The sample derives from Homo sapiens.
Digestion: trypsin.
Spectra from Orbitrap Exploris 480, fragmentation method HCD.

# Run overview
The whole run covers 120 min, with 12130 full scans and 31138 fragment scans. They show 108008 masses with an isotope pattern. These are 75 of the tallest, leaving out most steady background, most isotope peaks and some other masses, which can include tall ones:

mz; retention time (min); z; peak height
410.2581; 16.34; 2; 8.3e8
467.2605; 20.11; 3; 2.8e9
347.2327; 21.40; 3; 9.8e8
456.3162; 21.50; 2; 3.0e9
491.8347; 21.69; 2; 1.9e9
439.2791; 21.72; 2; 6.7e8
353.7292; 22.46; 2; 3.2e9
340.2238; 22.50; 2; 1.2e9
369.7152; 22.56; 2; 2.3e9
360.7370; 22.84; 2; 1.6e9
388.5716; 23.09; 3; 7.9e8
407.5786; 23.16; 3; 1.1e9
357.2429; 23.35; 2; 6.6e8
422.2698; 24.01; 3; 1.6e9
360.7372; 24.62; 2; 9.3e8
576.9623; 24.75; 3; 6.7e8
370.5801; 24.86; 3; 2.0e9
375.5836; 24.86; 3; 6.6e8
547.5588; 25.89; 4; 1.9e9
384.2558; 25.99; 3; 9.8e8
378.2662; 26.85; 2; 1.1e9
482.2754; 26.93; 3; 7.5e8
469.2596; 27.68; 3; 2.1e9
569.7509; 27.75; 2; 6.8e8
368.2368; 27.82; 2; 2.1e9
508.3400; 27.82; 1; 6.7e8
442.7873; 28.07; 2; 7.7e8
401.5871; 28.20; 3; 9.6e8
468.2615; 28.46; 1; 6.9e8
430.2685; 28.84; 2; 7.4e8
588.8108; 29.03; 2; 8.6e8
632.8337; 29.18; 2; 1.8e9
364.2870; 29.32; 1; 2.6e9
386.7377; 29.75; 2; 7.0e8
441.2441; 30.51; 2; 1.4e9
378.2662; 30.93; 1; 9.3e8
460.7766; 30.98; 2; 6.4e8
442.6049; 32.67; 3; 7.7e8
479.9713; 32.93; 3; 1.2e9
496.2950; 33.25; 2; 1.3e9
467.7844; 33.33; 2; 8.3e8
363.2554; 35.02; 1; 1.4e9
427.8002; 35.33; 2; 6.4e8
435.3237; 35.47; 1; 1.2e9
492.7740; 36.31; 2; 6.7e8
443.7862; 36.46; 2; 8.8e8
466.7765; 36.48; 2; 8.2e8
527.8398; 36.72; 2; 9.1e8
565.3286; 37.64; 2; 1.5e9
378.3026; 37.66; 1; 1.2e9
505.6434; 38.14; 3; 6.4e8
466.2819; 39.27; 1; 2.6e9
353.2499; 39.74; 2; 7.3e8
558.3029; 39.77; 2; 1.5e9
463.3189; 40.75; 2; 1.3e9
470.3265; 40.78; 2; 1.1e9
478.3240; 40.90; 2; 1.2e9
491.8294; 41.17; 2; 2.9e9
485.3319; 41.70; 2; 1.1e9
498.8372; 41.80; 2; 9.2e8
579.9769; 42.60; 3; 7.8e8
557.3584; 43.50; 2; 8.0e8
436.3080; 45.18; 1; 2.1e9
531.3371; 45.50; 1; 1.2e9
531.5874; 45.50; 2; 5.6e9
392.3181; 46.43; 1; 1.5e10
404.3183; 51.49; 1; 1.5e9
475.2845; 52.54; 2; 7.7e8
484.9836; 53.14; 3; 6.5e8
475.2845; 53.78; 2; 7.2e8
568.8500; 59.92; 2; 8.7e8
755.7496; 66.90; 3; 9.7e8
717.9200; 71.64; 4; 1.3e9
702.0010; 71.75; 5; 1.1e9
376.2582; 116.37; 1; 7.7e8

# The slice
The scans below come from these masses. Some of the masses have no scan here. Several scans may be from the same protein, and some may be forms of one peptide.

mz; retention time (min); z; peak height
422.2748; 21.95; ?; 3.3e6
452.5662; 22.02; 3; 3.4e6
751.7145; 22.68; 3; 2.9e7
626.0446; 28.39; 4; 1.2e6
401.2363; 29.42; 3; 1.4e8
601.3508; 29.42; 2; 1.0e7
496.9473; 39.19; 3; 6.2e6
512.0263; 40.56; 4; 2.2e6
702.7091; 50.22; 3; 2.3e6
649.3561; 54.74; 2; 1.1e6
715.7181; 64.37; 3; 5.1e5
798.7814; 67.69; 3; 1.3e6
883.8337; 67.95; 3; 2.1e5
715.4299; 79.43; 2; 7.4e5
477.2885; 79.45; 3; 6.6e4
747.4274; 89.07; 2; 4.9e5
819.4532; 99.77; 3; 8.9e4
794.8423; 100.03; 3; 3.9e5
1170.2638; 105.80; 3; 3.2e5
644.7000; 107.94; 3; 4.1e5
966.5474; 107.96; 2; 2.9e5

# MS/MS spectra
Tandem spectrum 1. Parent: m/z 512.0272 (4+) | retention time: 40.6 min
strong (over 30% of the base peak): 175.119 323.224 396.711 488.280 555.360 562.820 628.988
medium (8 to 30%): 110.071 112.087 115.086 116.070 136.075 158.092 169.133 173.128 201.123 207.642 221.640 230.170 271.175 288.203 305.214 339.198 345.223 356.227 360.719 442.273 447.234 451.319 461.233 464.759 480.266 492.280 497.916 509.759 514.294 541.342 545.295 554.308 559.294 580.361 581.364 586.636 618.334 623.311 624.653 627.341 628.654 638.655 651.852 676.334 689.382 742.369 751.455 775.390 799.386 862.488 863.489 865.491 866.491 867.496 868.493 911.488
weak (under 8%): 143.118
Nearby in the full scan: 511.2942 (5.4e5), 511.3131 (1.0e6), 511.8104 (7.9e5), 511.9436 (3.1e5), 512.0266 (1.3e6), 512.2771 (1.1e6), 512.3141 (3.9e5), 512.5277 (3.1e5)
Fragment assignments: 175.119: y1 | 562.820: y10^2+ | 555.360: y5 | 396.711: b4^2+ | 627.341: y11^2+ | 461.233: b5^2+ | 911.488: y8-NH3 | 305.214: tag ion | 112.087: imm(R-NH3) | 751.455: y7-NH3 | 288.203: y2 | 559.294: b7^2+ | 158.092: y1-NH3 | 618.334: y11-H2O^2+ | 586.636: b13^3+ | 775.390: b4-NH3 | 509.759: b6^2+ | 339.198: b3^2+ | 742.369: y13^2+ | 271.175: y2-NH3 | 464.759: y8^2+ | 514.294: y9^2+ | 554.308: y10-NH3^2+ | 345.223: y3
Proposed peptide: [+304.2071]-TRDDEPVC[+57.0215]GRPLGIR
Reliability: 99%

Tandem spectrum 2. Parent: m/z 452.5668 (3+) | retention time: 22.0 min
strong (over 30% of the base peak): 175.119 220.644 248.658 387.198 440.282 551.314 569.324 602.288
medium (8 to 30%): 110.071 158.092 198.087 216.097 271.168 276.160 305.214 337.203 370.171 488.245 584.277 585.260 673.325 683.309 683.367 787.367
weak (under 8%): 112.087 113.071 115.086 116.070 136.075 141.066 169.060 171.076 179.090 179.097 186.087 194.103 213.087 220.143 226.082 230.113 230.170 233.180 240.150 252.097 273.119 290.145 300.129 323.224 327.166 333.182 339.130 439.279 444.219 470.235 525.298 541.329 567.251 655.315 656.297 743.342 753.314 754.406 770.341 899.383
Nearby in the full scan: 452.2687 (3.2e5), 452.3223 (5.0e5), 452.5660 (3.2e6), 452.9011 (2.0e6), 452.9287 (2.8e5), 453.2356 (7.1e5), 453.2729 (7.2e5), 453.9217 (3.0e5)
Fragment assignments: 440.282: a1 | 175.119: y1 | 387.198: y3 | 551.314: b2-H2O | 602.288: y5 | 569.324: b2 | 673.325: y6 | 488.245: y4 | 370.171: y3-NH3 | 158.092: y1-NH3 | 305.214: tag ion | 787.367: y7 | 585.260: y5-NH3 | 584.277: y5-H2O | 216.097: internal-TN | 683.367: b3 | 198.087: internal-TN-H2O | 770.341: y7-NH3 | 186.087: internal-NA | 136.075: imm(Y) | 112.087: imm(R-NH3) | 541.329: a2 | 656.297: y6-NH3 | 273.119: y2-NH3 | 290.145: y2 | 213.087: internal-PD | 655.315: y6-H2O | 194.103: y3^2+ | 754.406: b4 | 470.235: y4-H2O | 300.129: internal-NAN
Proposed peptide: [+304.2071]-YTNANTPDR
Reliability: 99%

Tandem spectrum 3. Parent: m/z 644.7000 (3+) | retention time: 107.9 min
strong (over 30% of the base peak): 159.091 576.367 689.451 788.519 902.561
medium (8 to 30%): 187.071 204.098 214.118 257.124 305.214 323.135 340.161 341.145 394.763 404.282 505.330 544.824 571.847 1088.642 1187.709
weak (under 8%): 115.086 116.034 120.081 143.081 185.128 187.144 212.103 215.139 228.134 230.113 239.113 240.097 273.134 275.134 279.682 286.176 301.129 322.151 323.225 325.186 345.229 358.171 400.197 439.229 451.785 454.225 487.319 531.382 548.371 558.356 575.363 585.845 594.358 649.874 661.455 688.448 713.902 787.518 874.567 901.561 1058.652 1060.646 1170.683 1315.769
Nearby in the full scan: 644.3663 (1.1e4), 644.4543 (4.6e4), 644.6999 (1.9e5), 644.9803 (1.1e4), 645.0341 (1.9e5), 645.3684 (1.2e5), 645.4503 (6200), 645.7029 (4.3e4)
Fragment assignments: 689.451: b4 | 159.091: imm(W) | 902.561: b6 | 576.367: b3 | 788.519: b5 | 204.098: y2 | 187.071: y2-NH3 | 1088.642: b7 | 404.282: b1 | 1187.709: b8 | 340.161: internal-QQT-H2O | 505.330: b2 | 305.214: tag ion | 257.124: y3-H2O | 214.118: internal-VN | 273.134: internal-NW-CO | 400.197: internal-VNW | 212.103: internal-QT-H2O | 301.129: internal-NW | 661.455: a4 | 228.134: internal-VQ | 1060.646: a7 | 558.356: b3-H2O | 115.086: internal-AA-CO | 358.171: internal-QQT | 874.567: a6 | 230.113: internal-QT | 487.319: b2-H2O | 143.081: internal-AA | 275.134: y3 | 187.144: internal-TL-CO | 286.176: internal-TAL | 1170.683: b8-NH3 | 215.139: internal-TL | 548.371: a3 | 1315.769: b9 | 185.128: internal-AL | 116.034: y1-NH3
Proposed peptide: [+304.2071]-VTALVNWVQQTLAAN
Reliability: 99%

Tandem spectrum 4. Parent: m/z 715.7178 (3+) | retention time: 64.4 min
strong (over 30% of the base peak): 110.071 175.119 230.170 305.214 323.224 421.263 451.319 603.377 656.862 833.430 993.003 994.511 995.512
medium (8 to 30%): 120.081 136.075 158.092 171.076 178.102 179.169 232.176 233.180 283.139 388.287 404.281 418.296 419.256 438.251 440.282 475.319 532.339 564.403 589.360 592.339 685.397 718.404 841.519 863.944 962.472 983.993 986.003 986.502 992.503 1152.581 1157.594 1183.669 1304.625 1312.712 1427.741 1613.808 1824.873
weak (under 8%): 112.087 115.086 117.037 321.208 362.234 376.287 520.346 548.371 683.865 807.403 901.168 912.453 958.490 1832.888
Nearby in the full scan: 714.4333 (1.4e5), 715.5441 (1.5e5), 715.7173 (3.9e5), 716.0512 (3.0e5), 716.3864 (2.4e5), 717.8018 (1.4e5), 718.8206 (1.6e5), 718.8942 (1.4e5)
Fragment assignments: 656.862: y9^2+ | 175.119: y1 | 305.214: tag ion | 833.430: b5 | 421.263: y4^2+ | 419.256: b1 | 120.081: imm(F) | 718.404: b4 | 592.339: y8^2+ | 532.339: b2 | 841.519: y4 | 1427.741: y10 | 1312.712: y9 | 1613.808: y12 | 589.360: b3 | 962.472: b6 | 863.944: y13^2+ | 1183.669: y8 | 158.092: y1-NH3 | 1304.625: b10 | 112.087: imm(R-NH3) | 807.403: y12^2+
Proposed peptide: [+304.2071]-NIGEN[+0.9840]EGGIDK[+304.2071]FSR
Reliability: 99%

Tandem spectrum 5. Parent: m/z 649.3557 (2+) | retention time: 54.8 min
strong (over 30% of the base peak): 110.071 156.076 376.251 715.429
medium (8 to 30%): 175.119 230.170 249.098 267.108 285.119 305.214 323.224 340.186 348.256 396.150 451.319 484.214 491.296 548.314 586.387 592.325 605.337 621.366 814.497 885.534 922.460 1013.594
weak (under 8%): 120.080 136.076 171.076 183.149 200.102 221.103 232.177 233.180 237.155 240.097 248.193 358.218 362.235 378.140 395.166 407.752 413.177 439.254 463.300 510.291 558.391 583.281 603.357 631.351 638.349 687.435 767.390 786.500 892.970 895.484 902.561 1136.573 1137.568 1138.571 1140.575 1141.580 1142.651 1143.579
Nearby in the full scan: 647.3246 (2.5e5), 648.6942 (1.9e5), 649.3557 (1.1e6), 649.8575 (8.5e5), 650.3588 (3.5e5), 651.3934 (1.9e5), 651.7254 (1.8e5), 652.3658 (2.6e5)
Fragment assignments: 156.076: y1 | 715.429: b4 | 376.251: b1 | 110.071: imm(H) | 814.497: b5 | 885.534: b6 | 267.108: y2-H2O | 305.214: tag ion | 586.387: b3 | 285.119: y2 | 340.186: internal-PLE | 396.150: y3-NH3 | 1013.594: b7 | 484.214: y4 | 922.460: y8 | 348.256: a1 | 687.435: a4 | 439.254: internal-PLEV | 395.166: y3-H2O | 510.291: internal-PLEVA | 786.500: a5 | 583.281: y5 | 200.102: internal-AQ | 558.391: a3 | 413.177: y3 | 638.349: internal-PLEVAQ
Proposed peptide: [+304.2071]-APLEVAQEH
Reliability: 99%

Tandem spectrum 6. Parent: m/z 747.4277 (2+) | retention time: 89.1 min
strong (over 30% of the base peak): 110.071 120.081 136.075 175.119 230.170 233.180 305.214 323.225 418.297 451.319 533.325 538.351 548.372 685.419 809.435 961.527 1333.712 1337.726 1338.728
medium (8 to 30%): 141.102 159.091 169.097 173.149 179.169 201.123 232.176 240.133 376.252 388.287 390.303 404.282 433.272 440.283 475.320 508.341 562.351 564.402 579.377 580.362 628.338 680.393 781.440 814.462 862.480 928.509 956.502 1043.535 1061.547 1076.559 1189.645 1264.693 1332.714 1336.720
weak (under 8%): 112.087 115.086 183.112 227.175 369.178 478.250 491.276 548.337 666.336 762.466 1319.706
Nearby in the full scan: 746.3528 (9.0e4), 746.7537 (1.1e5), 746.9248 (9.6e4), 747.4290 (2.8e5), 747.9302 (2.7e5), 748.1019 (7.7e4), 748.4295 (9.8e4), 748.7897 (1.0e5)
Fragment assignments: 451.319: y1 | 120.081: imm(F) | 305.214: tag ion | 533.325: b2 | 809.435: b4 | 418.297: b1 | 685.419: y3 | 538.351: y2 | 961.527: y5 | 956.502: b5 | 390.303: a1 | 1076.559: y6 | 680.393: b3 | 814.462: y4 | 928.509: a5 | 1043.535: b6 | 781.440: a4
Proposed peptide: [+304.2071]-LDFEFSK[+304.2071]
Reliability: 99%

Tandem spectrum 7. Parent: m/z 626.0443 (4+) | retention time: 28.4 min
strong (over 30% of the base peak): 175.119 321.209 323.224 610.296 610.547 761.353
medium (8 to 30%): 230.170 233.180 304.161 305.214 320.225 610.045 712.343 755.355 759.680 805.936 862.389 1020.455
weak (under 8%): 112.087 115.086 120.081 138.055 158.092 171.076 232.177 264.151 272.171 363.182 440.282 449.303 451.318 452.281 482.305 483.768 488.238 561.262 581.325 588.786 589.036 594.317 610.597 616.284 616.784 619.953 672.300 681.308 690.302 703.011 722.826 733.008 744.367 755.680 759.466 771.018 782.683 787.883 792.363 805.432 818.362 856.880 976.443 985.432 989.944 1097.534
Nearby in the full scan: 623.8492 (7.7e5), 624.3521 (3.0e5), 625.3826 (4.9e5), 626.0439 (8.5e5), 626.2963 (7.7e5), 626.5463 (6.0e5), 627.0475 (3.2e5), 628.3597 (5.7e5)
Fragment assignments: 175.119: y1 | 304.161: y2 | 305.214: tag ion | 610.045: parent-CH4SO^4+ | 755.355: b9-H2O^2+ | 112.087: imm(R-NH3) | 120.081: imm(F) | 581.325: b2 | 616.784: y9^2+ M+1 | 452.281: b1 | 818.362: y6 | 561.262: y4 | 616.284: y9^2+ | 158.092: y1-NH3 | 690.302: y5 | 672.300: y5-H2O
Proposed peptide: [+304.2071]-FEQERM[+15.9949]EQERQEQEER
Reliability: 99%

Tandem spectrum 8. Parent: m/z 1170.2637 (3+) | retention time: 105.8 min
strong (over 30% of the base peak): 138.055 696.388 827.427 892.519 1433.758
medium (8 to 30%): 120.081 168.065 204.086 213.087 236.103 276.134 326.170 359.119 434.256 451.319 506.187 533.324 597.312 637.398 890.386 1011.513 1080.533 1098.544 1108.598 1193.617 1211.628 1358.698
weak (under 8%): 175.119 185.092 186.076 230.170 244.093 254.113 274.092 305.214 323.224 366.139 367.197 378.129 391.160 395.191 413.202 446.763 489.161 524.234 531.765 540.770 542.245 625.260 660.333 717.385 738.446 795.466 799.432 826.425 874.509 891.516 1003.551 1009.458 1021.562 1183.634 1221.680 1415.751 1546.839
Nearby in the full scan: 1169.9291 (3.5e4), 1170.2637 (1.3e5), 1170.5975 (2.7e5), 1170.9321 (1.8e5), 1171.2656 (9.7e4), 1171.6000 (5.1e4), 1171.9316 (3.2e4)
Fragment assignments: 827.427: b4 | 892.519: y5 | 696.388: b3 | 1433.758: y10 | 1211.628: b8 | 451.319: y1 | 120.081: imm(F) | 213.087: internal-PD | 506.187: internal-FQDD | 1080.533: b7-H2O | 637.398: y2 | 1098.544: b7 | 533.324: b2 | 1193.617: b8-H2O | 1358.698: b9 | 276.134: internal-FQ | 1108.598: y7 | 326.170: internal-IPD | 434.256: b1 | 1011.513: b6 | 359.119: internal-QDD | 738.446: y3 | 799.432: a4 | 446.763: y5^2+ | 542.245: internal-PDISE | 795.466: y4 | 391.160: internal-FQD | 1021.562: y6 | 1546.839: y11 | 305.214: tag ion | 1003.551: y6-H2O | 1415.751: y10-H2O | 185.092: internal-PS | 1183.634: a8 | 874.509: y5-H2O | 1221.680: y8 | 378.129: internal-DDF | 660.333: internal-PSSIFQ | 244.093: internal-QD | 717.385: y10^2+ | 413.202: internal-PDIS
Proposed peptide: [+304.2071]-EVYMPSSIFQDDFVIPDISEPGTWK[+304.2071]
Reliability: 99%

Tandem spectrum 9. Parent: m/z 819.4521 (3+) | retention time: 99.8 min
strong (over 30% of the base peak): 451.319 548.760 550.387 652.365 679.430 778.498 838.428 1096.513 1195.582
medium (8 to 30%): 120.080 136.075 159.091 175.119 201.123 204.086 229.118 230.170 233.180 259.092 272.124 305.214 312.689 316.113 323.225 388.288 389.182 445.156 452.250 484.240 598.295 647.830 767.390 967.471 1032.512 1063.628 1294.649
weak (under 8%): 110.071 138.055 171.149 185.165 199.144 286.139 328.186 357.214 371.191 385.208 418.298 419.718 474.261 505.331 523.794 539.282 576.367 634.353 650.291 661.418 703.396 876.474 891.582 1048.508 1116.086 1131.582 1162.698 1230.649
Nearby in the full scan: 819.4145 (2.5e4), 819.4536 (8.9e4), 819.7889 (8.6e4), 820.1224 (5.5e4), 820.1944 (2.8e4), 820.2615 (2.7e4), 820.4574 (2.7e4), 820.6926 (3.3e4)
Fragment assignments: 451.319: y1 | 1096.513: b7 | 679.430: y3 | 550.387: y2 | 652.365: b3 | 778.498: y4 | 838.428: b5 | 1195.582: b8 | 259.092: internal-EE | 967.471: b6 | 305.214: tag ion | 445.156: internal-N[+0.9840]AEE | 767.390: b4 | 1294.649: b9 | 1063.628: y7 | 272.124: internal-VGD | 316.113: internal-N[+0.9840]AE | 1032.512: b7-CH4SO | 229.118: internal-IN[+0.9840] | 201.123: internal-SI | 452.250: b1 | 1162.698: y8 | 199.144: internal-VV | 1131.582: b8-CH4SO | 171.149: internal-VV-CO | 891.582: y5 | 661.418: y3-H2O | 371.191: internal-VVGD | 1230.649: b9-CH4SO | 328.186: internal-EVV | 634.353: b3-H2O | 703.396: b4-CH4SO | 539.282: b2 | 286.139: internal-GDL | 385.208: internal-VGDL
Proposed peptide: [+304.2071]-M[+15.9949]SIN[+0.9840]AEEVVVGDLVEVK[+304.2071]
Reliability: 99%

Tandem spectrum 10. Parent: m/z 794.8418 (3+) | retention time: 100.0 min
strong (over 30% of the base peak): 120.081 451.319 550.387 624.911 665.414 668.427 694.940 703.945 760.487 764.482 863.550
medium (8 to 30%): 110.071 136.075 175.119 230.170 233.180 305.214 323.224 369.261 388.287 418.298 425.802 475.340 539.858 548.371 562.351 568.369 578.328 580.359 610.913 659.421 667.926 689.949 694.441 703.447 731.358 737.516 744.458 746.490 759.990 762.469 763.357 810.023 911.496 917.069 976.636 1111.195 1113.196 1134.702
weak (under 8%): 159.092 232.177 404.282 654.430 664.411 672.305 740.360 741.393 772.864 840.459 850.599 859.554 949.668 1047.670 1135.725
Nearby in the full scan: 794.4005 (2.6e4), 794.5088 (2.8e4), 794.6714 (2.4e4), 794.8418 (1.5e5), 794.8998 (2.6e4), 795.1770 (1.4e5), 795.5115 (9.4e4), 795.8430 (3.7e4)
Fragment assignments: 703.945: b8^2+ | 451.319: y1 | 760.487: b9^2+ | 668.427: b7^2+ | 764.482: y4 | 665.414: y3 | 694.940: b8-H2O^2+ | 550.387: y2 | 863.550: y5 | 624.911: b6^2+ | 305.214: tag ion | 568.369: b5^2+ | 810.023: b10^2+ | 659.421: b7-H2O^2+ | 539.858: b4^2+ | 475.340: b3^2+ | 917.069: b12^2+ | 425.802: b2^2+ | 976.636: y6 | 737.516: b1 | 1134.702: y8 | 369.261: b1^2+ | 1047.670: y7 | 1135.725: b5 | 859.554: b11^2+ | 850.599: b2 | 949.668: b3
Proposed peptide: [+304.2071]-K[+304.2071]LVEGLSALVVDVK[+304.2071]
Reliability: 99%

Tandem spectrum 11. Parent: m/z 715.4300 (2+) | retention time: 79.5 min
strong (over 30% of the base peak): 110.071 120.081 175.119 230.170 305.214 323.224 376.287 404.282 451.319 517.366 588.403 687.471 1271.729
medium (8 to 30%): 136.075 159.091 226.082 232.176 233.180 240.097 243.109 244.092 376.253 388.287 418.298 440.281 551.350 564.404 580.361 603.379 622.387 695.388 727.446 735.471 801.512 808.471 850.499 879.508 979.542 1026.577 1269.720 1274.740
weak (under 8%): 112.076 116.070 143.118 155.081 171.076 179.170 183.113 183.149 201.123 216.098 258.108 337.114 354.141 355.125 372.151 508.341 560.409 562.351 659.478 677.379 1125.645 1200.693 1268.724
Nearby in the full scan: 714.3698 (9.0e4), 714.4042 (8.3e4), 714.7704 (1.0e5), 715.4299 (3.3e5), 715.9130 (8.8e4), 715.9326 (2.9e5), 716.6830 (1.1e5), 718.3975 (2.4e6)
Fragment assignments: 404.282: b1 | 451.319: y1 | 305.214: tag ion | 120.081: imm(F) | 376.287: a1 | 580.361: y2 | 1026.577: y6 | 850.499: b5 | 551.350: b2 | 622.387: b3 | 695.388: y3 | 808.471: y4 | 879.508: y5 | 735.471: b4 | 979.542: b6 | 677.379: y3-H2O | 562.351: y2-H2O
Proposed peptide: [+304.2071]-VFALDQ[+0.9840]K[+304.2071]
Reliability: 99%

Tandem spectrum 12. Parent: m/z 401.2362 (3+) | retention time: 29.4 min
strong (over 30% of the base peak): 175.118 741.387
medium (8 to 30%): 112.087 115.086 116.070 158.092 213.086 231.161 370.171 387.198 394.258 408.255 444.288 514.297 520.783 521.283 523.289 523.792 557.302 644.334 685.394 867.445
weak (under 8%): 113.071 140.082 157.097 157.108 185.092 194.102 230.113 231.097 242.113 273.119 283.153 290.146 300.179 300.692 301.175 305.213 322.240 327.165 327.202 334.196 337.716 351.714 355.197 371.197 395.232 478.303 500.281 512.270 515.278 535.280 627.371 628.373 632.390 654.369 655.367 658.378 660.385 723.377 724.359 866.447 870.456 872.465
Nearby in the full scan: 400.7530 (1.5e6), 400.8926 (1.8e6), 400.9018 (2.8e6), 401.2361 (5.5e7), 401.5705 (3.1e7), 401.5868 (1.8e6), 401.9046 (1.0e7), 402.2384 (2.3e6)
Fragment assignments: 175.118: y1 | 741.387: y7 | 387.198: y3 | 370.171: y3-NH3 | 685.394: b4-NH3 | 112.087: imm(R-NH3) | 514.297: b7^2+ | 644.334: y6 | 408.255: b5^2+ | 557.302: y5 | 158.092: y1-NH3 | 231.161: b1^2+ | 213.086: internal-PD | 351.714: b4^2+ | 273.119: y2-NH3 | 194.102: y3^2+ | 242.113: internal-PSG | 371.197: y7^2+ | 185.092: internal-PS | 723.377: y7-H2O | 157.108: y1-H2O | 355.197: internal-PSGI | 628.373: b3-NH3 | 305.213: tag ion | 500.281: y4 | 157.097: internal-PS-CO | 724.359: y7-NH3 | 395.232: parent-H2O^3+ | 290.146: y2
Proposed peptide: [+304.2071]-RPSGIPDR
Reliability: 99%

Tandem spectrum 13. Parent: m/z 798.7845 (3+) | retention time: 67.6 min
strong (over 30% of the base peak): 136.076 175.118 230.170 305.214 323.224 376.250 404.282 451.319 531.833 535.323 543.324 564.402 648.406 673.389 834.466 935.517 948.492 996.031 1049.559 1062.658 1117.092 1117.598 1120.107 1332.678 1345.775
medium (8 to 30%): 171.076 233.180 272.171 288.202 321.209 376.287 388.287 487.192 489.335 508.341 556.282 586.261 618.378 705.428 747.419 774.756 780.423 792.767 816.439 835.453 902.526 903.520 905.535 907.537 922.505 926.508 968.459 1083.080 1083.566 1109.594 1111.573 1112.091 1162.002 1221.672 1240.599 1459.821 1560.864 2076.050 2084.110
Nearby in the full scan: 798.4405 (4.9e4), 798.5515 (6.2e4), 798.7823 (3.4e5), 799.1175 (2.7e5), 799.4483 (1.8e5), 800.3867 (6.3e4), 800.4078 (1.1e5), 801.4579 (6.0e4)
Fragment assignments: 404.282: b1 | 543.324: y5 | 1345.775: y10 | 531.833: y7^2+ | 1062.658: y7 | 305.214: tag ion | 175.118: y1 | 535.323: b2 | 996.031: y16^2+ | 648.406: b3 | 834.466: b5 | 1049.559: b7 | 935.517: b6 | 1332.678: b10 | 673.389: y10^2+ | 705.428: b4 | 926.508: b12^2+ | 376.287: a1 | 1459.821: y11 | 288.202: y2 | 1560.864: y12
Proposed peptide: [+304.2071]-VMLGETNPADSK[+304.2071]PGTIR
Reliability: 90%

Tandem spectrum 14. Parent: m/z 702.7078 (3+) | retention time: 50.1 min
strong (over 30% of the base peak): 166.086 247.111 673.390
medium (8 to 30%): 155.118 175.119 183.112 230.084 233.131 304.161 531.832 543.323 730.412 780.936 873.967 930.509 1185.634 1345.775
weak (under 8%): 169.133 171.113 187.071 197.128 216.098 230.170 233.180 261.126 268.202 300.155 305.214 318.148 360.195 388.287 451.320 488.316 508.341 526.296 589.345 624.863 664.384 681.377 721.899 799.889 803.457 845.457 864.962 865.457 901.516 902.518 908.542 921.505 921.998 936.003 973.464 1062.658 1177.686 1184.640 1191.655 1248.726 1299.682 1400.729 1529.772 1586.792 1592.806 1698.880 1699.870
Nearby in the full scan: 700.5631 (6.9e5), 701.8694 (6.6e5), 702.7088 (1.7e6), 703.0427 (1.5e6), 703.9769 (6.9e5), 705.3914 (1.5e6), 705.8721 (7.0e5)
Relative to scan 13, the neutral mass is about 288.23 Da lighter. Recurring here: scan 13's y1, y5, y7, y7^2+, y10 and y10^2+.
Fragment assignments: 673.390: y10^2+ | 247.111: b2 | 873.967: y14^2+ | 531.832: y7^2+ | 543.323: y5 | 930.509: y15^2+ | 780.936: y12^2+ | 1345.775: y10 | 730.412: y11^2+ | 175.119: y1 | 233.131: internal-M[+15.9949]L-CO | 183.112: b2-CH4SO | 1062.658: y7 | 261.126: internal-M[+15.9949]L | 1699.870: b14-H2O | 305.214: tag ion | 681.377: parent-CH4SO^3+ | 845.457: y13^2+ | 624.863: y9^2+ | 589.345: y8^2+ | 360.195: b3 | 803.457: internal-PADSK[+304.2071] | 1177.686: y8 | 1248.726: y9 | 921.998: y15-NH3^2+ | 721.899: y11-NH3^2+ | 526.296: y5-NH3 | 865.457: y14-NH3^2+ | 187.071: internal-GE | 216.098: internal-TN | 171.113: internal-LG | 300.155: internal-LGE | 318.148: internal-M[+15.9949]LG | 664.384: y10-H2O^2+ | 488.316: y6^2+ | 864.962: y14-H2O^2+ | 921.505: y15-H2O^2+
Proposed peptide: VM[+15.9949]LGETNPADSK[+304.2071]PGTIR
Reliability: 99%

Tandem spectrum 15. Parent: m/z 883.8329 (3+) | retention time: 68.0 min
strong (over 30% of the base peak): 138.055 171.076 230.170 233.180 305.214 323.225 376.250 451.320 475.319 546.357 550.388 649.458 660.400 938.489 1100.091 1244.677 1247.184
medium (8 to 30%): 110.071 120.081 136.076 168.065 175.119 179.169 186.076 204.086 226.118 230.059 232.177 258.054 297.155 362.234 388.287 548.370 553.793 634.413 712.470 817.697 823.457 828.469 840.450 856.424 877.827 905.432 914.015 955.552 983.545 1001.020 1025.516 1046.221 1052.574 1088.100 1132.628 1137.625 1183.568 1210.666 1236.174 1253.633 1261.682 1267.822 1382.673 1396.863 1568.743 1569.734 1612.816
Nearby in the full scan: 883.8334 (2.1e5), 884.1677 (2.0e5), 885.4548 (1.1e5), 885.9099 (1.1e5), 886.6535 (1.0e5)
Fragment assignments: 451.320: y1 | 376.250: b1 | 475.319: b2 | 305.214: tag ion | 938.489: b6 | 660.400: b4 | 550.388: y2 | 546.357: b3 | 649.458: y3 | 1100.091: b15^2+ | 1001.020: b13^2+ | 1025.516: b7 | 634.413: y6^2+ | 136.076: imm(Y) | 1382.673: b10 | 1569.734: b12 M+1 | 1267.822: y6 | 1396.863: y7 | 1137.625: y15^2+ | 1052.574: y13^2+ | 877.827: parent-H2O^3+ | 914.015: y11^2+ | 1568.743: b12 | 1088.100: y14^2+ | 1253.633: b9 | 823.457: b5
Proposed peptide: [+304.2071]-AVANYDSVEEGEK[+304.2071]VVK[+304.2071]
Reliability: 99%

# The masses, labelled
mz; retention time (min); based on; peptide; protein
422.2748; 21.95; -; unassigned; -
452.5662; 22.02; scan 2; [+304.2071]-YTNANTPDR; Chymotrypsinogen A (P00766) of Bos taurus, a contaminant
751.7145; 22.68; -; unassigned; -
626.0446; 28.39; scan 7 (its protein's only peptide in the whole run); [+304.2071]-FEQERM[+15.9949]EQERQEQEER; DBN1 (rests on one peptide)
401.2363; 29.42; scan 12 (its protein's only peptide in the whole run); [+304.2071]-RPSGIPDR; IGLV1-51 (or a close relative) (rests on one peptide)
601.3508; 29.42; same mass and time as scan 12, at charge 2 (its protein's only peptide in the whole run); [+304.2071]-RPSGIPDR; IGLV1-51 (or a close relative) (rests on one peptide)
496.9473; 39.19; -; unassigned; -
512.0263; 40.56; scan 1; [+304.2071]-TRDDEPVC[+57.0215]GRPLGIR; APMAP
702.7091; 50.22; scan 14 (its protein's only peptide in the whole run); VM[+15.9949]LGETNPADSK[+304.2071]PGTIR; NME1 (or a close relative) (rests on one peptide)
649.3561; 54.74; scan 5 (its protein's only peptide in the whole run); [+304.2071]-APLEVAQEH; PLPBP (rests on one peptide)
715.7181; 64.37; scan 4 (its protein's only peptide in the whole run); [+304.2071]-NIGEN[+0.9840]EGGIDK[+304.2071]FSR; GBE1 (rests on one peptide)
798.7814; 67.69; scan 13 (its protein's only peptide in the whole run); [+304.2071]-VMLGETNPADSK[+304.2071]PGTIR; NME1 (or a close relative) (rests on one peptide)
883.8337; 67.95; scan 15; [+304.2071]-AVANYDSVEEGEK[+304.2071]VVK[+304.2071]; HSD17B4
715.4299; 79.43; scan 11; [+304.2071]-VFALDQ[+0.9840]K[+304.2071]; C4A (or a close relative)
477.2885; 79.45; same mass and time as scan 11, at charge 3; [+304.2071]-VFALDQ[+0.9840]K[+304.2071]; C4A (or a close relative)
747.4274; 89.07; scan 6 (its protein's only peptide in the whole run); [+304.2071]-LDFEFSK[+304.2071]; ITGA11 (rests on one peptide)
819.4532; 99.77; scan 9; [+304.2071]-M[+15.9949]SIN[+0.9840]AEEVVVGDLVEVK[+304.2071]; ATP1A1
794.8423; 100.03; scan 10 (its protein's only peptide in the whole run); [+304.2071]-K[+304.2071]LVEGLSALVVDVK[+304.2071]; TYMP (rests on one peptide)
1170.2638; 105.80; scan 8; [+304.2071]-EVYMPSSIFQDDFVIPDISEPGTWK[+304.2071]; C4A (or a close relative)
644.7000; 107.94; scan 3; [+304.2071]-VTALVNWVQQTLAAN; Chymotrypsinogen A (P00766) of Bos taurus, a contaminant
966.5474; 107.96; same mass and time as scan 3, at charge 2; [+304.2071]-VTALVNWVQQTLAAN; Chymotrypsinogen A (P00766) of Bos taurus, a contaminant

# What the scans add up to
- Scans 2 and 3: 2 peptides of Chymotrypsinogen A (P00766, Bos taurus), a common contaminant. These scans cover residues 146-154 and 231-245 of its 245 residues.
- Scans 8 and 11: 2 peptides of Complement C4-A (C4A, P0C0L4). These scans cover residues 160-166 and 190-214 of its 1744 residues. Each could also come from a close relative.